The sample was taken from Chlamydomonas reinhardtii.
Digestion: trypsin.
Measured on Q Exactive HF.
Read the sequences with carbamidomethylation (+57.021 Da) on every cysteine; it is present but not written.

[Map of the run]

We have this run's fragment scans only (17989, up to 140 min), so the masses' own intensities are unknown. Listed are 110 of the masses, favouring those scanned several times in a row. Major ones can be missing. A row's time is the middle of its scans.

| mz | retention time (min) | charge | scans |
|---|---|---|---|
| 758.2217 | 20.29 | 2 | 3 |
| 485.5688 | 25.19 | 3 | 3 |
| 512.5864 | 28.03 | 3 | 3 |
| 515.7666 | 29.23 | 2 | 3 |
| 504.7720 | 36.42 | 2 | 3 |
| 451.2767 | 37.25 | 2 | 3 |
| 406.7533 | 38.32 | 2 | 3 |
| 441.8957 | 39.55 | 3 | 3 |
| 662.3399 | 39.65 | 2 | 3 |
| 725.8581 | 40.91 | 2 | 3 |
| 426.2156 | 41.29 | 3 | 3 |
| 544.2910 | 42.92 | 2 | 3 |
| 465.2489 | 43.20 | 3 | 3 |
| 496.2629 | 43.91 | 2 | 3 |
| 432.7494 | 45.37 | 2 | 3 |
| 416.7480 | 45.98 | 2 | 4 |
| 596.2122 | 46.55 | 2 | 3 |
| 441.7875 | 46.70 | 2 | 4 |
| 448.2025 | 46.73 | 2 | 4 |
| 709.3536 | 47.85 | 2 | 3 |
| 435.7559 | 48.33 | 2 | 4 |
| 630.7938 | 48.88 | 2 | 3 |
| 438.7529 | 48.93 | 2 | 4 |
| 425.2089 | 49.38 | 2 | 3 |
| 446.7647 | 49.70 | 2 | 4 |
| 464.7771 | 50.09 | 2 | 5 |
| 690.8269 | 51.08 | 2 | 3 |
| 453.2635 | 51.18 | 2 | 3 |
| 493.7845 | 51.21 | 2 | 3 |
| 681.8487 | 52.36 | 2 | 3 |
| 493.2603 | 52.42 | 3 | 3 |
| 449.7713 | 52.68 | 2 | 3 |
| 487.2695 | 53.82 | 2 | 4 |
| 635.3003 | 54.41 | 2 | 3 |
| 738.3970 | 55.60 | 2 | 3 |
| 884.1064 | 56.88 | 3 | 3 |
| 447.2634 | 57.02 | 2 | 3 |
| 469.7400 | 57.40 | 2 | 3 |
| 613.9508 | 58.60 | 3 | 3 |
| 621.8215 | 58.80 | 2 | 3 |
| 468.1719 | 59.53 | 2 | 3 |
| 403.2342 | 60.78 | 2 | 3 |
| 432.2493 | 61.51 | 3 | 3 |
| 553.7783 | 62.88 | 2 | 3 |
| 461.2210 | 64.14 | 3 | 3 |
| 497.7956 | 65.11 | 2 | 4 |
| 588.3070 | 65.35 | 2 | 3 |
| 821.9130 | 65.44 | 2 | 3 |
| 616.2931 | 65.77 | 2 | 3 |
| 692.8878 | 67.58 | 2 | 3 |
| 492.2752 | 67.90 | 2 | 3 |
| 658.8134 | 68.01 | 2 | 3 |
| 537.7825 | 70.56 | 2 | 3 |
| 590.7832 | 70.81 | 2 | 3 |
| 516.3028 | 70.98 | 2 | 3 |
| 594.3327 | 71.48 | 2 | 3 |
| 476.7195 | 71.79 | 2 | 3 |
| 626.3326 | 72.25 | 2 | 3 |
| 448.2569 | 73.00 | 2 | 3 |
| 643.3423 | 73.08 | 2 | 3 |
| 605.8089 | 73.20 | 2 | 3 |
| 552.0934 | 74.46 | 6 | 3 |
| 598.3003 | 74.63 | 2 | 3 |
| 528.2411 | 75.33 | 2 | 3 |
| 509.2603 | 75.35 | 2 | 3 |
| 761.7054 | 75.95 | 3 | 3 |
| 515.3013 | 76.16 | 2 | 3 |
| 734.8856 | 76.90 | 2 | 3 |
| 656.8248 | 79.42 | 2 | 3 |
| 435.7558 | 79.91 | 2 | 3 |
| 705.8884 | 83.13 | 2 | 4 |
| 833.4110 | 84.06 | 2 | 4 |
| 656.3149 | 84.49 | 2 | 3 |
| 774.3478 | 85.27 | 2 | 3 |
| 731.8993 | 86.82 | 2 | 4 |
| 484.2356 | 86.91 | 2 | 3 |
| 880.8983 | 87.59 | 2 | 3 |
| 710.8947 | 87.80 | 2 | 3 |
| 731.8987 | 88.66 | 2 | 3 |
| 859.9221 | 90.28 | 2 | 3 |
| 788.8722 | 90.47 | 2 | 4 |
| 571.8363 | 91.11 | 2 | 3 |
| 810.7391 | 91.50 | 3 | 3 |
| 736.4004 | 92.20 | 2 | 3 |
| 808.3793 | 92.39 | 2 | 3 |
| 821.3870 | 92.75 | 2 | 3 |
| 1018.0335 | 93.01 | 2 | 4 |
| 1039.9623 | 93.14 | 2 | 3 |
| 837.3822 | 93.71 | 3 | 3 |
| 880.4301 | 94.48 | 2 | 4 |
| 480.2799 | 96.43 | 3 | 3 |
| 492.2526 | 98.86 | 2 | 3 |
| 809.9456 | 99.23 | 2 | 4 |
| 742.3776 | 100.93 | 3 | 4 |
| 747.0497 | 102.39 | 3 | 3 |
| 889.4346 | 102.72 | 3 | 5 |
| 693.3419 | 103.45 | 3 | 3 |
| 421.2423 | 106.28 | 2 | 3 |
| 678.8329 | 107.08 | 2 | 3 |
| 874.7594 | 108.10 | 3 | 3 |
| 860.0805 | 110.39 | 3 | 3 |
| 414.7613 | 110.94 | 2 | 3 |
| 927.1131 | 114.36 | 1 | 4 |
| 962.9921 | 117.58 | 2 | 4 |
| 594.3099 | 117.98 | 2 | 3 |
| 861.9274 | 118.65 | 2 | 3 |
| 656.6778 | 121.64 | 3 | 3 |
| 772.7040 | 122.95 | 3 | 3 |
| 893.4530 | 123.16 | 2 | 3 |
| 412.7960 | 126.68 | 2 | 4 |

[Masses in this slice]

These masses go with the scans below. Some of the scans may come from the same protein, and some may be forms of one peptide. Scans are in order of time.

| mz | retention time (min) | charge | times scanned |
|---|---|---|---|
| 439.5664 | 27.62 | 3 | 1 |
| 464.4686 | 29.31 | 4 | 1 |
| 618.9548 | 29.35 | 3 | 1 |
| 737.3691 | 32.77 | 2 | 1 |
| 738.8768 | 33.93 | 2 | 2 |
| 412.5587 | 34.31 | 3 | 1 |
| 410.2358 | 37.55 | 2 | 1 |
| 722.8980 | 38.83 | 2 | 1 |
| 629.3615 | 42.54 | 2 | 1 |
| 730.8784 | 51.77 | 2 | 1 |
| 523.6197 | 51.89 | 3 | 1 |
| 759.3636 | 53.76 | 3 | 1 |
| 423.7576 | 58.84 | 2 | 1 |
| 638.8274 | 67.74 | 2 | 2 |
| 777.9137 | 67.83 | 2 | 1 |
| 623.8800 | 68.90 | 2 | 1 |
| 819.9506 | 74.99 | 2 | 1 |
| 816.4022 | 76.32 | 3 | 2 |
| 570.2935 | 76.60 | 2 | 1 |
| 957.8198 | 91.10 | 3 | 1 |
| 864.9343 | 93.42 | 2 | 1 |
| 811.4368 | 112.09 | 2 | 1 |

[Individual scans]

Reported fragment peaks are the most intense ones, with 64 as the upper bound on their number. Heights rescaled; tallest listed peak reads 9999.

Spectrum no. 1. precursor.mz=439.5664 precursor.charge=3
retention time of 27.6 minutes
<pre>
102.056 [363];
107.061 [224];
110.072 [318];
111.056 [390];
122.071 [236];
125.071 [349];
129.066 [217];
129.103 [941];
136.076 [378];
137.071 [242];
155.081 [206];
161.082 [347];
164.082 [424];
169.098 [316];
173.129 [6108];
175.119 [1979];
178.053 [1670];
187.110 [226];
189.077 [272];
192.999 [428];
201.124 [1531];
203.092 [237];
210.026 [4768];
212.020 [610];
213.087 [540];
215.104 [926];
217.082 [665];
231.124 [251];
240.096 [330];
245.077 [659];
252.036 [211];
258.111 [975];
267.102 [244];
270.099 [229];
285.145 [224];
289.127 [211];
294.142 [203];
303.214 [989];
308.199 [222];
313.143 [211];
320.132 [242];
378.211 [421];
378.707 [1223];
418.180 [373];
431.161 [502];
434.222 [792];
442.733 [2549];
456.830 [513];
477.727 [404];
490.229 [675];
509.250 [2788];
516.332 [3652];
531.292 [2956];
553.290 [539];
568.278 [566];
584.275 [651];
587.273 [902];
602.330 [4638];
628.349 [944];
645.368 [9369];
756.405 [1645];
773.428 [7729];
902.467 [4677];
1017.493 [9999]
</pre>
Peak identities:
102.056 imm(E)
173.129 a2
175.119 y1
187.110 int VD-CO
201.124 b2
215.104 int VD
217.082 int DE-CO
245.077 int DE
303.214 y2
378.211 y6-H2O^2
378.707 y6-NH3^2
442.733 y7-H2O^2
509.250 y8^2
516.332 y4
628.349 y5-NH3
645.368 y5
756.405 y6-NH3
773.428 y6
902.467 y7
1017.493 y8
Potential peptides:
#1 SLVDEQENVKR (confidence 99%)
Protein: Ribulose bisphosphate carboxylase/oxygenase activase, chloroplastic (P23489)

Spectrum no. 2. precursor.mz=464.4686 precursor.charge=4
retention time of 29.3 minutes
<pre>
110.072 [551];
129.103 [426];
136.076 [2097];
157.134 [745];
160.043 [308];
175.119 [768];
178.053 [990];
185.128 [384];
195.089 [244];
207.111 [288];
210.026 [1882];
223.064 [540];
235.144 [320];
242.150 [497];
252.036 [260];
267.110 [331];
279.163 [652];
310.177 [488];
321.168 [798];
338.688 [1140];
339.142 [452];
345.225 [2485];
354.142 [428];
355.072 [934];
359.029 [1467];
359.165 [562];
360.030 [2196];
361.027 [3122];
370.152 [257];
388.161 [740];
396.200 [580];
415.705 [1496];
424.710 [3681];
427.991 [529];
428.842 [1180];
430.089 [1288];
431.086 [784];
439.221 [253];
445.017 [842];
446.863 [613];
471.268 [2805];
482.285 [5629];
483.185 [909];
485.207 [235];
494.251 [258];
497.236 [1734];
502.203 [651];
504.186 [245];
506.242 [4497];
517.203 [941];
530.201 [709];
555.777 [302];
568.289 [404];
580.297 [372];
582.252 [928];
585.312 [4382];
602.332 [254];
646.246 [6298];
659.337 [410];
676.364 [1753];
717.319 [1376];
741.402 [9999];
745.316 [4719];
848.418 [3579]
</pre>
Peak identities:
110.072 imm(H)
136.076 imm(Y)
175.119 y1
195.089 int GH
267.110 int HE
310.177 y5^2
338.688 y6^2
345.225 y3
354.142 int SHE
370.152 b3-H2O
388.161 b3
396.200 y7^2
415.705 y8-H2O^2
424.710 y8^2
482.285 y4
483.185 int SHEE
497.236 y9-H2O^2
506.242 y9^2
517.203 b4
555.777 y10^2
646.246 b5
659.337 y6-NH3
676.364 y6
717.319 a6
745.316 b6
848.418 y8
Potential peptides:
#1 YSHEEVVYGDGHHGLR (confidence 99%)
Protein: Uncharacterized protein (CHLRE_07g349350v5, A8IU42)
Likely also present: ALGVNPAQR/2 at m/z 463.26, with b2 185.128, b3 242.150, y4 471.268, y5 585.312, y7 741.402

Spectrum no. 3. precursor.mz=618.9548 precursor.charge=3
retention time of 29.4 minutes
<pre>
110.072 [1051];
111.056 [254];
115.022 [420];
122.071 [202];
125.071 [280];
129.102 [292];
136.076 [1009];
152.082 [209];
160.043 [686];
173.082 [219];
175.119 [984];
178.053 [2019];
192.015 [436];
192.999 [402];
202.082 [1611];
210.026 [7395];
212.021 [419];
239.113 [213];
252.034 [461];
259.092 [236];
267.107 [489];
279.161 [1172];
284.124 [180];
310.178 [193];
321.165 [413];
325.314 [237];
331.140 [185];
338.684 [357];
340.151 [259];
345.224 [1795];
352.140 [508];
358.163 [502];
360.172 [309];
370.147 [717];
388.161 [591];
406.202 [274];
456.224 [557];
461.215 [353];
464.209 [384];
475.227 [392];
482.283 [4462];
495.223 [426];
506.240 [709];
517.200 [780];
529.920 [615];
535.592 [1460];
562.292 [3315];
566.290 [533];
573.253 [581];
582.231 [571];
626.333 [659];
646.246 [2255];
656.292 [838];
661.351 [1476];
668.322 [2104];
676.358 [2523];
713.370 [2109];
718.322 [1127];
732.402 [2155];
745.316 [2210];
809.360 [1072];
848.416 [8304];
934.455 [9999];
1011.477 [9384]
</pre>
The same neutral mass as scan 2, in a different charge state and at about the same time. The peaks in common include that scan's y1, y3, y4, y5^2, y6, y6^2, y8 and y9^2.
Peak identities:
110.072 imm(H)
136.076 imm(Y)
175.119 y1
239.113 int HE-CO
259.092 int EE
267.107 int HE
310.178 y5^2
338.684 y6^2
340.151 int EEV-H2O
345.224 y3
358.163 int EEV
360.172 a3
370.147 b3-H2O
388.161 b3
482.283 y4
495.223 b8-H2O^2
506.240 y9^2
517.200 b4
535.592 y14^3
646.246 b5
676.358 y6
745.316 b6
848.416 y8
1011.477 y9
Potential peptides:
#1 YSHEEVVYGDGHHGLR (confidence 99%)
Protein: Uncharacterized protein (CHLRE_07g349350v5, A8IU42)

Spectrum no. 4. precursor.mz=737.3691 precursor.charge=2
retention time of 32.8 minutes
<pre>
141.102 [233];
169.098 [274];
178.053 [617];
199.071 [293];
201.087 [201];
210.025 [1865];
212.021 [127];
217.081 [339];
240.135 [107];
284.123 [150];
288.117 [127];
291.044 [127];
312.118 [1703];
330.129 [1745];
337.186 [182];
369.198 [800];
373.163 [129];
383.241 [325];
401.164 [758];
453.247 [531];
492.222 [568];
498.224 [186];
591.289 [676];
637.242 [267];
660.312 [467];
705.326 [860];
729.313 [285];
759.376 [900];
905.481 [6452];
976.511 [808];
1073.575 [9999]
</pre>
Peak identities:
141.102 int AP-CO
169.098 int AP
199.071 int SE-H2O
201.087 b2
217.081 int SE
240.135 int APA
288.117 int SEA
312.118 b3-H2O
330.129 b3
337.186 int APAP
369.198 y7^2
383.241 y3
401.164 b4
453.247 y9^2
492.222 int PGAEH
498.224 b5
591.289 int PGAEHV
905.481 y9
976.511 y10
1073.575 y11
Potential peptides:
#1 (+42.01)-ASEAPAPAPGAEHVK (confidence 99%)
Protein: VASt domain-containing protein (CHLRE_16g655600v5, A0A2K3CT59)

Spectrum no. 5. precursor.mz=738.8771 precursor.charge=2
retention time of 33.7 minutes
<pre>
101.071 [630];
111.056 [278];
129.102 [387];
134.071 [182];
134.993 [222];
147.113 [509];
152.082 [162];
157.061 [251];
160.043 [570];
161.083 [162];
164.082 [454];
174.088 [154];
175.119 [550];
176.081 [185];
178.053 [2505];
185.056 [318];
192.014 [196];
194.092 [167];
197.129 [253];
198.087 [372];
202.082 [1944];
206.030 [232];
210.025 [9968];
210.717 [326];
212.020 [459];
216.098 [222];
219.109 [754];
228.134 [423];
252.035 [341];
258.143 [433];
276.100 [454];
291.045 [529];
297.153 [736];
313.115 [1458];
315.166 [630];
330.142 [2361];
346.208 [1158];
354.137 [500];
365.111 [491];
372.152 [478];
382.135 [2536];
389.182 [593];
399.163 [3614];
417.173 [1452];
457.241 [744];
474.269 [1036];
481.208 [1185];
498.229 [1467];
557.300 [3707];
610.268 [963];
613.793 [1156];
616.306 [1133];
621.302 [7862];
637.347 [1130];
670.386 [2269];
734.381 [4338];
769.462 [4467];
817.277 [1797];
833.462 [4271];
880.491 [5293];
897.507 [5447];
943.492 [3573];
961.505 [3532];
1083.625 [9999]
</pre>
Peak identities:
101.071 imm(Q)
129.102 y1-H2O
147.113 y1
174.088 a2
185.056 b2-NH3
202.082 b2
258.143 y2-NH3
297.153 int QSV-H2O
313.115 b3-NH3
315.166 int QSV
330.142 b3
346.208 y3
399.163 b4-H2O
417.173 b4
457.241 y4-NH3
474.269 y4
498.229 b5-H2O
557.300 y5-CH4SO
621.302 y5
670.386 y6-CH4SO
734.381 y6
769.462 y7-CH4SO
833.462 y7
961.505 y8
Potential peptides:
#1 SNQSVQVIM(+15.99)QAQK (confidence 99%)
Protein: Uncharacterized protein (CHLRE_03g196900v5, A8IWT7)

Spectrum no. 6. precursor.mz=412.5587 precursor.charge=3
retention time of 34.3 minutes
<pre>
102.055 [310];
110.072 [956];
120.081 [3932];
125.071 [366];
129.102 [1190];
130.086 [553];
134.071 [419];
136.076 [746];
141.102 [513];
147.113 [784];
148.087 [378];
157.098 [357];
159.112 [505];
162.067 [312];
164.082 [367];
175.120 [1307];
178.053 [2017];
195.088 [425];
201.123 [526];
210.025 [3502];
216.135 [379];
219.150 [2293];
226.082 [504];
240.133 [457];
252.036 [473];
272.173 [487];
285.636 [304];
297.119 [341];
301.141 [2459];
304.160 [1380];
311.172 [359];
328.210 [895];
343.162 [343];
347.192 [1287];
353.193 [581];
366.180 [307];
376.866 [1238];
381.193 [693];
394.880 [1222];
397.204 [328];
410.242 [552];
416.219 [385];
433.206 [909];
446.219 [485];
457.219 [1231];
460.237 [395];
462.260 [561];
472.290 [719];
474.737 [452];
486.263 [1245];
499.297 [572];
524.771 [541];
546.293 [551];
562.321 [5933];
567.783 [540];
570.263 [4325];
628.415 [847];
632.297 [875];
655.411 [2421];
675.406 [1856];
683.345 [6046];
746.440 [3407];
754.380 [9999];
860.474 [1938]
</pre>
Peak identities:
102.055 imm(E)
120.081 imm(F)
129.102 y1-H2O
130.086 y1-NH3
147.113 y1
219.150 a2
343.162 int VEN
347.192 y3
486.263 y9-H2O^2
562.321 y5
675.406 y6
746.440 y7
860.474 y8
Potential peptides:
#1 FVENALSKAEK (confidence 99%)
Protein: FAD-binding domain-containing protein (CHLRE_16g690431v5, A8JAG1)

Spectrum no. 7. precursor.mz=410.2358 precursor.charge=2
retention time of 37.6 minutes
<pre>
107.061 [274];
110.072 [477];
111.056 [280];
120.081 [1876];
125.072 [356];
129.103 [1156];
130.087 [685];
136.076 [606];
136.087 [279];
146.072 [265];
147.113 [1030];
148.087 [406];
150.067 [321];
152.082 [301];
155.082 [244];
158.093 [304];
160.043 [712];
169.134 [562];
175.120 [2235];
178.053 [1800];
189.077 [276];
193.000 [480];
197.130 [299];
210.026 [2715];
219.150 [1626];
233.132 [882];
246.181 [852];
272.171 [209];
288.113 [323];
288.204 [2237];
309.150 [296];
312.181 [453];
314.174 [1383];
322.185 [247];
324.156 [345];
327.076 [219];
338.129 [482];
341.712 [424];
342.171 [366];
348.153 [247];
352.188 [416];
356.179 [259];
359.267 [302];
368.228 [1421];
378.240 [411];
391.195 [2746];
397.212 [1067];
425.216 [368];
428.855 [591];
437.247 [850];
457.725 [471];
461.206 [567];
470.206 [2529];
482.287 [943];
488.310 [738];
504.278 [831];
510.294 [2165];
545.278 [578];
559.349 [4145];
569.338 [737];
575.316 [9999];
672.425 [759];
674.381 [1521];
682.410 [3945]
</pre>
Peak identities:
129.103 y1-H2O
130.087 y1-NH3
147.113 y1
197.130 b2-CH4SO
233.132 a2
246.181 y2
359.267 y3
378.240 precursor-CH4SO^2
397.212 b4-CH4SO
461.206 b4
488.310 y4
510.294 b5-CH4SO
559.349 y5
672.425 y6
Potential peptides:
#1 M(+15.99)LAEIVK (confidence 90%)
Protein: Dolichyl-diphosphooligosaccharide--protein glycosyltransferase subunit DAD1 (CHLRE_02g108400v5, A8I3Q3)

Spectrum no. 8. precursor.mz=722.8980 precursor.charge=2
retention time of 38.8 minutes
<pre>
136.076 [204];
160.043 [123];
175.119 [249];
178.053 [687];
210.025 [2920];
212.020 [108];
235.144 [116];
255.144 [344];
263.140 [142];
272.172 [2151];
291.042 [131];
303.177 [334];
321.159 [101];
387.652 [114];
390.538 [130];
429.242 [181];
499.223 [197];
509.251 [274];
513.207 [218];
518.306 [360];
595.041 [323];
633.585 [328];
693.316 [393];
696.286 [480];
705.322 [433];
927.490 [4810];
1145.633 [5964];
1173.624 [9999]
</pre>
Peak identities:
136.076 imm(Y)
175.119 y1
235.144 a2
255.144 y2-NH3
263.140 b2
272.172 y2
518.306 b4
927.490 y9
1145.633 a11
1173.624 b11
Potential peptides:
#1 YVVRPSSGVVEPR (confidence 90%)
Protein: Uncharacterized protein (CHLRE_03g196900v5, A8IWT7)

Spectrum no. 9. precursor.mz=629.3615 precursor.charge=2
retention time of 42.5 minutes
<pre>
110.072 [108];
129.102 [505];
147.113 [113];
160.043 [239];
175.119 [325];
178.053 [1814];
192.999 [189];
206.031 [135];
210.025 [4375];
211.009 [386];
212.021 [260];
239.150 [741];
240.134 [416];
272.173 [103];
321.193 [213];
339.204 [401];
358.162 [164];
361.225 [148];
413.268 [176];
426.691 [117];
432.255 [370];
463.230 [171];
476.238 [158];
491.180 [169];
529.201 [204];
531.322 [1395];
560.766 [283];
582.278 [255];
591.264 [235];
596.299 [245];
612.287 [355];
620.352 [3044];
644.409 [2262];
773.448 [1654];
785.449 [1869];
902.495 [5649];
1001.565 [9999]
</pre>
Peak identities:
175.119 y1
239.150 b2-H2O
240.134 b2-NH3
339.204 b3-NH3
358.162 int VEE
432.255 y4
531.322 y5
596.299 b5-H2O
620.352 precursor-H2O^2
644.409 y6
773.448 y7
902.495 y8
1001.565 y9
Potential peptides:
#1 QKVEEIVSVAR (confidence 99%)
Protein: 5-methyltetrahydropteroyltriglutamate--homocysteine methyltransferase (Q39586)

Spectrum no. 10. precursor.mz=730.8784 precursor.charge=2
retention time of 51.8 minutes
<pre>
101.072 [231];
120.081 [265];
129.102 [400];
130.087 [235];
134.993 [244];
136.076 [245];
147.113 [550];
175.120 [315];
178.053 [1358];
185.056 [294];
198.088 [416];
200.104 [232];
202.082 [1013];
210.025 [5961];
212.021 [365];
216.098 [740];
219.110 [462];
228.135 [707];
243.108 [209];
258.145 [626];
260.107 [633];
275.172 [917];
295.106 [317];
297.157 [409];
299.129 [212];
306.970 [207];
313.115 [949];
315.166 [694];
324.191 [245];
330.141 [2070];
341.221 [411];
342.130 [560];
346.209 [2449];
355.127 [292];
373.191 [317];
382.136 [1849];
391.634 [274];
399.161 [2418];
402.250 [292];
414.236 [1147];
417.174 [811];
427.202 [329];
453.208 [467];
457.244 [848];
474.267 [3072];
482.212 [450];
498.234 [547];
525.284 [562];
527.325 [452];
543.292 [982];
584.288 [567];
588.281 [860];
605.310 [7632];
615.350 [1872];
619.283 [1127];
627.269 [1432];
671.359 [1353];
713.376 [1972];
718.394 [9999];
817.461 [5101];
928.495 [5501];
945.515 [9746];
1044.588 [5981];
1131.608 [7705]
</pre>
Relative to scan 5, the neutral mass is about 16.00 Da lighter. Shared peaks include scan 5's b2, b3, b4, y1, y3 and y4. Moved by the same mass: that scan's y5 to 605.310, y6 to 718.394, y7 to 817.461, y8 to 945.515.
Peak identities:
101.072 imm(Q)
129.102 y1-H2O
130.087 y1-NH3
147.113 y1
185.056 b2-NH3
198.088 int QS-H2O
200.104 int QA
202.082 b2
216.098 int QS
228.135 int VQ
243.108 int NQ
258.145 y2-NH3
260.107 int MQ
275.172 y2
297.157 int QSV-H2O
313.115 b3-NH3
315.166 int QSV
330.141 b3
341.221 int QVI
346.209 y3
373.191 int IMQ
399.161 b4-H2O
414.236 int SVQV
417.174 b4
457.244 y4-NH3
474.267 y4
498.234 b5-H2O
588.281 y5-NH3
605.310 y5
627.269 b6-NH3
718.394 y6
817.461 y7
928.495 y8-NH3
945.515 y8
1044.588 y9
Potential peptides:
#1 SNQSVQVIMQAQK (confidence 99%)
Protein: Uncharacterized protein (CHLRE_03g196900v5, A8IWT7)

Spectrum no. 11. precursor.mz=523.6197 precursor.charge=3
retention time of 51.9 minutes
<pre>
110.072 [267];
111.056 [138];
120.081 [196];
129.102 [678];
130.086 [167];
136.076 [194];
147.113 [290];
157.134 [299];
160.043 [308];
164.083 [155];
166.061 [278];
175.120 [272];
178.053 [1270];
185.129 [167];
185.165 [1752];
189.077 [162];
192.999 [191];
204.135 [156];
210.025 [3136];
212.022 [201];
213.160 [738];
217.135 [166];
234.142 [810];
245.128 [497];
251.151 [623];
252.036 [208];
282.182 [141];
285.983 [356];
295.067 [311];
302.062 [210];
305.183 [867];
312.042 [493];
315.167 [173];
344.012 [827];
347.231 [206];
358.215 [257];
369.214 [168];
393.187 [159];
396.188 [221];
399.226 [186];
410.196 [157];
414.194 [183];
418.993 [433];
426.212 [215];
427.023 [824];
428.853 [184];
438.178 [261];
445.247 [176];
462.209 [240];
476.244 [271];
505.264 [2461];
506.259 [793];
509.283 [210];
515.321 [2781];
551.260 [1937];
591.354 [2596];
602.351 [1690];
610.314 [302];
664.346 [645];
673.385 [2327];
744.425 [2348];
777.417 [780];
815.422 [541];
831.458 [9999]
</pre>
Peak identities:
110.072 imm(H)
120.081 imm(F)
129.102 y1-H2O
130.086 y1-NH3
147.113 y1
251.151 b2
347.231 y3
462.209 b4-H2O
551.260 b5
591.354 y5
664.346 b6
777.417 y7
Potential peptides:
#1 LHNDAIKADPFISK (confidence 99%)
Protein: FAD-binding domain-containing protein (CHLRE_16g690431v5, A8JAG1)

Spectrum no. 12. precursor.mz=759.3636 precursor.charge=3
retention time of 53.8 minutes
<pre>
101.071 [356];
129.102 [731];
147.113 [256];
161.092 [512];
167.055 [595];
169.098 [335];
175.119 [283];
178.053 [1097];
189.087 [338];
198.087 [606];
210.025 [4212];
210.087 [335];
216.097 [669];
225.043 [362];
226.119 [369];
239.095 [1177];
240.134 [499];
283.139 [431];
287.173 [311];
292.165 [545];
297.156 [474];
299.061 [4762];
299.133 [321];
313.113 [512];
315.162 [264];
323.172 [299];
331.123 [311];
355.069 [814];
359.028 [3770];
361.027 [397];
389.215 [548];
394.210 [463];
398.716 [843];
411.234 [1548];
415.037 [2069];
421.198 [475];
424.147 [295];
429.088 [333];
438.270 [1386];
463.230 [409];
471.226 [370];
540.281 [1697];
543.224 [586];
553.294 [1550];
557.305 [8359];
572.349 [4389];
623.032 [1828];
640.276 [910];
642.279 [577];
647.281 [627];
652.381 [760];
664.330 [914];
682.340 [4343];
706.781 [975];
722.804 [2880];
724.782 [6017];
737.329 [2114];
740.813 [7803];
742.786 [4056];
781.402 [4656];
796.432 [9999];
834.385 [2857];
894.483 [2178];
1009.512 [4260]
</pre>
Peak identities:
101.071 imm(Q)
198.087 b3-H2O
216.097 b3
240.134 int PAA
283.139 int PAN
287.173 a4
292.165 int PPP
297.156 b4-H2O
315.162 b4
323.172 int PPQ
389.215 y3
394.210 int PPQA
398.716 y8^2
411.234 int PANK
540.281 y5-NH3
543.224 int PQAMD
557.305 y5
640.276 int PPQAMD
647.281 b8
796.432 y8
Potential peptides:
#1 GSAVAM(+15.99)GGPPPPQAMDPAAPANKQ (confidence 80%)
#2 GSAVAMGGPPPPQAM(+15.99)DPAAPANKQ (confidence 5%)
Protein: Detergent resistant membrane protein-2 (Q1ALD6)

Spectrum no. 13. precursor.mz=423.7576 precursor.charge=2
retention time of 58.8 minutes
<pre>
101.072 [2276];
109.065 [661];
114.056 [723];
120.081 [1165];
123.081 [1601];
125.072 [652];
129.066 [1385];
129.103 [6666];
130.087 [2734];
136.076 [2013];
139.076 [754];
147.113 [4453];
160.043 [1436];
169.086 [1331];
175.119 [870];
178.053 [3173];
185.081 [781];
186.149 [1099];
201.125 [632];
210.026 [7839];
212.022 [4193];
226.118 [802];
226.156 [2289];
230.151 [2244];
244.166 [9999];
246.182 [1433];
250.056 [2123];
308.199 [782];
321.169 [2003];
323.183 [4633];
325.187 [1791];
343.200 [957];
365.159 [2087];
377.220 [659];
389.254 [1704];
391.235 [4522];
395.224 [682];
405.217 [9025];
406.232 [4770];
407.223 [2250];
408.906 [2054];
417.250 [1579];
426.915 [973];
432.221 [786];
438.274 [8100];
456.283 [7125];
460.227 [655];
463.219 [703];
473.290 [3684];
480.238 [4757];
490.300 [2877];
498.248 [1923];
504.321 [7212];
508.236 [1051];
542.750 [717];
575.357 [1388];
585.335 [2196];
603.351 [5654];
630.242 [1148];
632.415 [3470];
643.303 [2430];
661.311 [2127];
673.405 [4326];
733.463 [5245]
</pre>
Peak identities:
114.056 b1
120.081 imm(F)
129.103 y1-H2O
130.087 y1-NH3
147.113 y1
226.156 y2-H2O
244.166 y2
308.199 y5-NH3^2
325.187 b3-H2O
343.200 b3
389.254 int KLF
391.235 y3
438.274 b4-H2O
456.283 b4
504.321 y4
575.357 a5
585.335 b5-H2O
603.351 b5
632.415 y5
733.463 y6
Potential peptides:
#1 (+42.01)-ATKLFPK (confidence 99%)
Protein: Photosystem I P700 chlorophyll a apoprotein A2 (psaB, P09144)

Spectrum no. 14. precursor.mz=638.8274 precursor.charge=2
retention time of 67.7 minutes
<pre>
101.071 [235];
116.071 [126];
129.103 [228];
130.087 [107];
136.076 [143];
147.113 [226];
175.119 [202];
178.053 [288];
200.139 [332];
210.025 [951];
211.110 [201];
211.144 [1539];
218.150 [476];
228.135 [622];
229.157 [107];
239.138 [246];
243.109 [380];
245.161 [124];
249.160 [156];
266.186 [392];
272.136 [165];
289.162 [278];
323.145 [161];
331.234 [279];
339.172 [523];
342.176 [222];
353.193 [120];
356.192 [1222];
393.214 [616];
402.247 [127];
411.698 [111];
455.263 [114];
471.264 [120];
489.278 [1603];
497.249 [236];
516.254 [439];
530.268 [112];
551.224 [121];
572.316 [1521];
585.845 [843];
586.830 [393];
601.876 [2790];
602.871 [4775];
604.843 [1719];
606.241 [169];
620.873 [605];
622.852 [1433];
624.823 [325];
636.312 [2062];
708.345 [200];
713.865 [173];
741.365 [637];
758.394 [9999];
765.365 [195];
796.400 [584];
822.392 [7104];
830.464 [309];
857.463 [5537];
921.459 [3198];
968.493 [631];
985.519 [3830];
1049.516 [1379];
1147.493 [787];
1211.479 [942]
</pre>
Peak identities:
101.071 imm(Q)
175.119 y1
200.139 a2
211.110 b2-NH3
228.135 b2
272.136 y2-NH3
289.162 y2
342.176 int NQV
356.192 b3
402.247 y3
411.698 y6^2
455.263 b4
471.264 y4-H2O
489.278 y4
516.254 y8-H2O^2
572.316 y5-CH4SO
636.312 y5
758.394 y6-CH4SO
822.392 y6
857.463 y7-CH4SO
921.459 y7
985.519 y8-CH4SO
1049.516 y8
Potential peptides:
#1 LNQVWM(+15.99)SINR (confidence 99%)
Protein: cytochrome-c oxidase (cox2b, Q9AU02)

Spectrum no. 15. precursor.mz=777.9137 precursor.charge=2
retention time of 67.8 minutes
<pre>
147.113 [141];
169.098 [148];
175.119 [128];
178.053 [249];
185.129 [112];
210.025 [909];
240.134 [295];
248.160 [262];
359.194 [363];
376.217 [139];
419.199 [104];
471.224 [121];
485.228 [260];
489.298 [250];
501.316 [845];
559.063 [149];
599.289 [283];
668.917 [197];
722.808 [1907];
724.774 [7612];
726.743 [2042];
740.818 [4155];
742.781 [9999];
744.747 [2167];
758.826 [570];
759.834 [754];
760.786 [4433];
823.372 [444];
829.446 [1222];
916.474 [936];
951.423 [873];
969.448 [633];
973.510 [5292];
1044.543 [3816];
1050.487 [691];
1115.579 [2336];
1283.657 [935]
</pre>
Peak identities:
175.119 y1
185.129 b2
240.134 int PAA
501.316 y5
829.446 y9
916.474 y10
973.510 y11
1044.543 y12
1115.579 y13
1283.657 y15
Potential peptides:
#1 ALSPAAAGSGGVDAALAR (confidence 99%)
Protein: MICOS complex subunit MIC60 (CHLRE_08g358950v5, A0A2K3DGB1)

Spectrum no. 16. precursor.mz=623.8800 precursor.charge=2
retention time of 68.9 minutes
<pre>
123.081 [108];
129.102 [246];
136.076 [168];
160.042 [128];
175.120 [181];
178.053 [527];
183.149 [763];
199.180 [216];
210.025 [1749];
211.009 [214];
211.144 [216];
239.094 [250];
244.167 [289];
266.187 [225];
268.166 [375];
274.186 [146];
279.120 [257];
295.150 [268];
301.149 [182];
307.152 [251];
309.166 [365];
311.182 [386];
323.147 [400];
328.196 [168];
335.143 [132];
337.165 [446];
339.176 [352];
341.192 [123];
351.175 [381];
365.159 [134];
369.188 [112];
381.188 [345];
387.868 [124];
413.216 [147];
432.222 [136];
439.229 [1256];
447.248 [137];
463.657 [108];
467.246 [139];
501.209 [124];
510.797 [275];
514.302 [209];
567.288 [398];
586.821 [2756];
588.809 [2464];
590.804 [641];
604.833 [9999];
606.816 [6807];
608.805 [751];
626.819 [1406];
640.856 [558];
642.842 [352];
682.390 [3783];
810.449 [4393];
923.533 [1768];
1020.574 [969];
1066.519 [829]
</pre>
Peak identities:
129.102 y1-H2O
199.180 a2
244.167 y2
268.166 int PIG
439.229 int PAAAQ
510.797 y11^2
514.302 y5
682.390 y7
810.449 y9
923.533 y10
Potential peptides:
#1 LLPIGAPAAAQPK (confidence 99%)
Protein: Seipin (CHLRE_17g723850v5, A0A2K3CQH2)

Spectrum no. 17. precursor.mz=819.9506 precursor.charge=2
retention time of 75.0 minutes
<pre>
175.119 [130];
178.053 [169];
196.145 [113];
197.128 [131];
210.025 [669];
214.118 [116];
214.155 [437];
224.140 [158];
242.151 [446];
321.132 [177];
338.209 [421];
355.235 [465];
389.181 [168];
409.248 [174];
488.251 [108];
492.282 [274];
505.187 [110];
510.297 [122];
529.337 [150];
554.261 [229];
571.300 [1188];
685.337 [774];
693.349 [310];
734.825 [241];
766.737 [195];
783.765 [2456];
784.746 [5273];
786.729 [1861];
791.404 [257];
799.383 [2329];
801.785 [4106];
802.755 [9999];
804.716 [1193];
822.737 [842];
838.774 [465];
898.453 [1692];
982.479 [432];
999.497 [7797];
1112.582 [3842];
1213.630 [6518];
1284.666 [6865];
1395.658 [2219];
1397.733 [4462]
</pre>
Peak identities:
175.119 y1
214.118 int VN
214.155 a2
224.140 b2-H2O
242.151 b2
338.209 b3-NH3
355.235 b3
409.248 b4-NH3
510.297 b5-NH3
571.300 y5
685.337 y6
799.383 y7
898.453 y8
982.479 y9-NH3
999.497 y9
1112.582 y10
1213.630 y11
1284.666 y12
Potential peptides:
#1 QLLATITVNNPNGQR (confidence 99%)
Protein: Uncharacterized protein (CHLRE_03g196900v5, A8IWT7)

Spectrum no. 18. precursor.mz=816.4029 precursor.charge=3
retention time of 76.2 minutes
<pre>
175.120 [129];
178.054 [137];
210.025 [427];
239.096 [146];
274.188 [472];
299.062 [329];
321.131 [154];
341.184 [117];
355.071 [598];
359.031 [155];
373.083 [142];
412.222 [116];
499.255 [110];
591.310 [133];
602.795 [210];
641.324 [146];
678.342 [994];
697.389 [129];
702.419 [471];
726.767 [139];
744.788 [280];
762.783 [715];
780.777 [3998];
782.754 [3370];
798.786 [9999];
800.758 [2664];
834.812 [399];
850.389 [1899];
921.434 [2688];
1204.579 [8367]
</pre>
Peak identities:
175.120 y1
274.188 y2
341.184 int AAPT
412.222 int PTAAA
499.255 b6
591.310 y5
602.795 y12^2
641.324 b8
678.342 y6
850.389 y8
921.434 y9
1204.579 y12
Potential peptides:
#1 SAAPTAAATSVSEVPSVAGDSTTDVR (confidence 90%)
Protein: Uncharacterized protein (CHLRE_03g196900v5, A8IWT7)

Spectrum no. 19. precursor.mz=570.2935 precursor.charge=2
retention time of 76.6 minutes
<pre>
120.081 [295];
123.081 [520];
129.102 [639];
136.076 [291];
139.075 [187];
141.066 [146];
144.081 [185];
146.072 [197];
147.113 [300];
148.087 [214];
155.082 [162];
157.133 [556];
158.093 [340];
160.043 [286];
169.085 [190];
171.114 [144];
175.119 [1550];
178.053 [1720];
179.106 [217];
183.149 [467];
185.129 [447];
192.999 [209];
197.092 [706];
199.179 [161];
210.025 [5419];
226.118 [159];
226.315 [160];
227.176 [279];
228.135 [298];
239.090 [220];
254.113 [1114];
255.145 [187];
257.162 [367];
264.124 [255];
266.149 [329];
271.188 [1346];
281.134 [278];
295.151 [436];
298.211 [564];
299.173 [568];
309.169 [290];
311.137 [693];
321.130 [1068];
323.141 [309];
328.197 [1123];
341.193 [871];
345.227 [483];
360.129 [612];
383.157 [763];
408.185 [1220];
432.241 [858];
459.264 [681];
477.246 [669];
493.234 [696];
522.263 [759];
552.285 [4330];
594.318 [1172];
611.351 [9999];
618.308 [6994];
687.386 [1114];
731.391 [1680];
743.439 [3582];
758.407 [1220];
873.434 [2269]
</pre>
Peak identities: nothing assigned
Potential peptides: no peptide assigned

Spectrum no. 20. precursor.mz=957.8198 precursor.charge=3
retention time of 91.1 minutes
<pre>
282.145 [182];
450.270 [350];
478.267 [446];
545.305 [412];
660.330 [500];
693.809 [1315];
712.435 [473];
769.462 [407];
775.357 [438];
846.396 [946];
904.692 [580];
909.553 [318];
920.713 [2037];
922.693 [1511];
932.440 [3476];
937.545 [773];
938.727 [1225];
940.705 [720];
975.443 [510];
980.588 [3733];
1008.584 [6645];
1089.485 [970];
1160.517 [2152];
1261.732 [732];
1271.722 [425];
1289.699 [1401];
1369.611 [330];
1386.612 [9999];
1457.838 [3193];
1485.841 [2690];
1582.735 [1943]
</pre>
Peak identities:
282.145 int PPS
478.267 int PPSPV
545.305 y5
660.330 y6
693.809 y13^2
712.435 b6
769.462 b7
775.357 y7
846.396 y8
909.553 a9
932.440 y18^2
937.545 b9
975.443 y9
980.588 a10
1008.584 b10
1089.485 y10
1160.517 y11
1271.722 b13-H2O
1386.612 y13
1457.838 a15
1485.841 b15
1582.735 y15
Potential peptides:
#1 LRVTIEGPAAPPSPVPEANEADDEAVAR (confidence 90%)
Protein: Uncharacterized protein (CHLRE_03g196900v5, A8IWT7)

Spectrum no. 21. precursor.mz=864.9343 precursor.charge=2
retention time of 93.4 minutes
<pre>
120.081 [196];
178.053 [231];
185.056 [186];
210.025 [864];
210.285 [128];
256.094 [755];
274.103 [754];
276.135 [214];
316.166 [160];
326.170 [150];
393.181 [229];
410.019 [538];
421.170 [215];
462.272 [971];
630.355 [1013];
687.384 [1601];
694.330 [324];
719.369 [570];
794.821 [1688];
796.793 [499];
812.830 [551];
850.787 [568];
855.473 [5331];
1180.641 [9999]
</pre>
Peak identities:
120.081 imm(F)
185.056 b2-H2O
256.094 b3-H2O
274.103 b3
276.135 int FQ
316.166 int APF
326.170 int PVE
421.170 b4
462.272 y4
630.355 y6
687.384 y7
719.369 y14-H2O^2
855.473 y9
1180.641 y12
Potential peptides:
#1 DSAFQPVEPAGPAPFAK (confidence 90%)
Protein: Protein kinase domain-containing protein (CHLRE_10g431950v5, A0A2K3D9X3)

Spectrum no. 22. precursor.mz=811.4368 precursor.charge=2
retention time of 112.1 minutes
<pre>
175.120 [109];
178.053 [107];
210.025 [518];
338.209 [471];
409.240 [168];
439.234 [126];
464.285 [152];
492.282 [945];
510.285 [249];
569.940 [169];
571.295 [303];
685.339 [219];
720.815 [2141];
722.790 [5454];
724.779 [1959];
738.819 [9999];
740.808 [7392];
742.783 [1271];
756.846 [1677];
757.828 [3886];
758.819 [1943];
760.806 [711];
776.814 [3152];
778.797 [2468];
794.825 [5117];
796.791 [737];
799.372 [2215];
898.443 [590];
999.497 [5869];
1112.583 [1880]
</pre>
Relative to scan 17, the neutral mass is about 17.03 Da lighter. Recurring here: that scan's y1, y5, y6, y7, y8, y9 and y10. Shifted by that mass: scan 17's b3 to 338.209.
Peak identities:
175.120 y1
338.209 b3
409.240 b4
492.282 b5-H2O
510.285 b5
571.295 y5
685.339 y6
799.372 y7
898.443 y8
999.497 y9
1112.583 y10
Potential peptides:
#1 (-17.03)-QLLATITVNNPNGQR (confidence 99%)
Protein: Uncharacterized protein (CHLRE_03g196900v5, A8IWT7)

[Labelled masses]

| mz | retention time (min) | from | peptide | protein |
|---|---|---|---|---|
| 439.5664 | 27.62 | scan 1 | SLVDEQENVKR | Ribulose bisphosphate carboxylase/oxygenase activase, chloroplastic (P23489) |
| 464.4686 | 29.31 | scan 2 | YSHEEVVYGDGHHGLR | Uncharacterized protein (A8IU42) |
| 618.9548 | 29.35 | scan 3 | YSHEEVVYGDGHHGLR | Uncharacterized protein (A8IU42) |
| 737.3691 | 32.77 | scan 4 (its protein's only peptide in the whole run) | (+42.01)-ASEAPAPAPGAEHVK | VASt domain-containing protein (A0A2K3CT59) (rests on one peptide) |
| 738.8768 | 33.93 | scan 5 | SNQSVQVIM(+15.99)QAQK | Uncharacterized protein (A8IWT7) |
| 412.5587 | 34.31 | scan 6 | FVENALSKAEK | FAD-binding domain-containing protein (A8JAG1) |
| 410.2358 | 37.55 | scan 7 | M(+15.99)LAEIVK | Dolichyl-diphosphooligosaccharide--protein glycosyltransferase subunit DAD1 (A8I3Q3) |
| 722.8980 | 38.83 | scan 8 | YVVRPSSGVVEPR | Uncharacterized protein (A8IWT7) |
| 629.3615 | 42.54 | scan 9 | QKVEEIVSVAR | 5-methyltetrahydropteroyltriglutamate--homocysteine methyltransferase (Q39586) |
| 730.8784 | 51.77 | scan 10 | SNQSVQVIMQAQK | Uncharacterized protein (A8IWT7) |
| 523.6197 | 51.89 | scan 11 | LHNDAIKADPFISK | FAD-binding domain-containing protein (A8JAG1) |
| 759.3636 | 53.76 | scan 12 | GSAVAM(+15.99)GGPPPPQAMDPAAPANKQ (site uncertain) | Detergent resistant membrane protein-2 (Q1ALD6) |
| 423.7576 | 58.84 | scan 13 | (+42.01)-ATKLFPK | psaB |
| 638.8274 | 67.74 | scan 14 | LNQVWM(+15.99)SINR | cox2b |
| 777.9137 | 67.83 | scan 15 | ALSPAAAGSGGVDAALAR | MICOS complex subunit MIC60 (A0A2K3DGB1) |
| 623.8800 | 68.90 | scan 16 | LLPIGAPAAAQPK | Seipin (A0A2K3CQH2) |
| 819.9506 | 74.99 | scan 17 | QLLATITVNNPNGQR | Uncharacterized protein (A8IWT7) |
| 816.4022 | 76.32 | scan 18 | SAAPTAAATSVSEVPSVAGDSTTDVR | Uncharacterized protein (A8IWT7) |
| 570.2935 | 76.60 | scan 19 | unlabelled | - |
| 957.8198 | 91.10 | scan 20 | LRVTIEGPAAPPSPVPEANEADDEAVAR | Uncharacterized protein (A8IWT7) |
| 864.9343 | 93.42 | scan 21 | DSAFQPVEPAGPAPFAK | Protein kinase domain-containing protein (A0A2K3D9X3) |
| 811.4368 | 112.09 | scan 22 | (-17.03)-QLLATITVNNPNGQR | Uncharacterized protein (A8IWT7) |

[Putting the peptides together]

- Scans 5, 8, 10, 17, 18, 20 and 22: 5 peptides of Uncharacterized protein (CHLRE_03g196900v5, A8IWT7). These scans cover residues 25-39, 52-77 and 121-174 of its 257 residues.
- Scans 6 and 11: 2 peptides of FAD-binding domain-containing protein (CHLRE_16g690431v5, A8JAG1). These scans cover residues 4-14 and 304-317 of its 494 residues.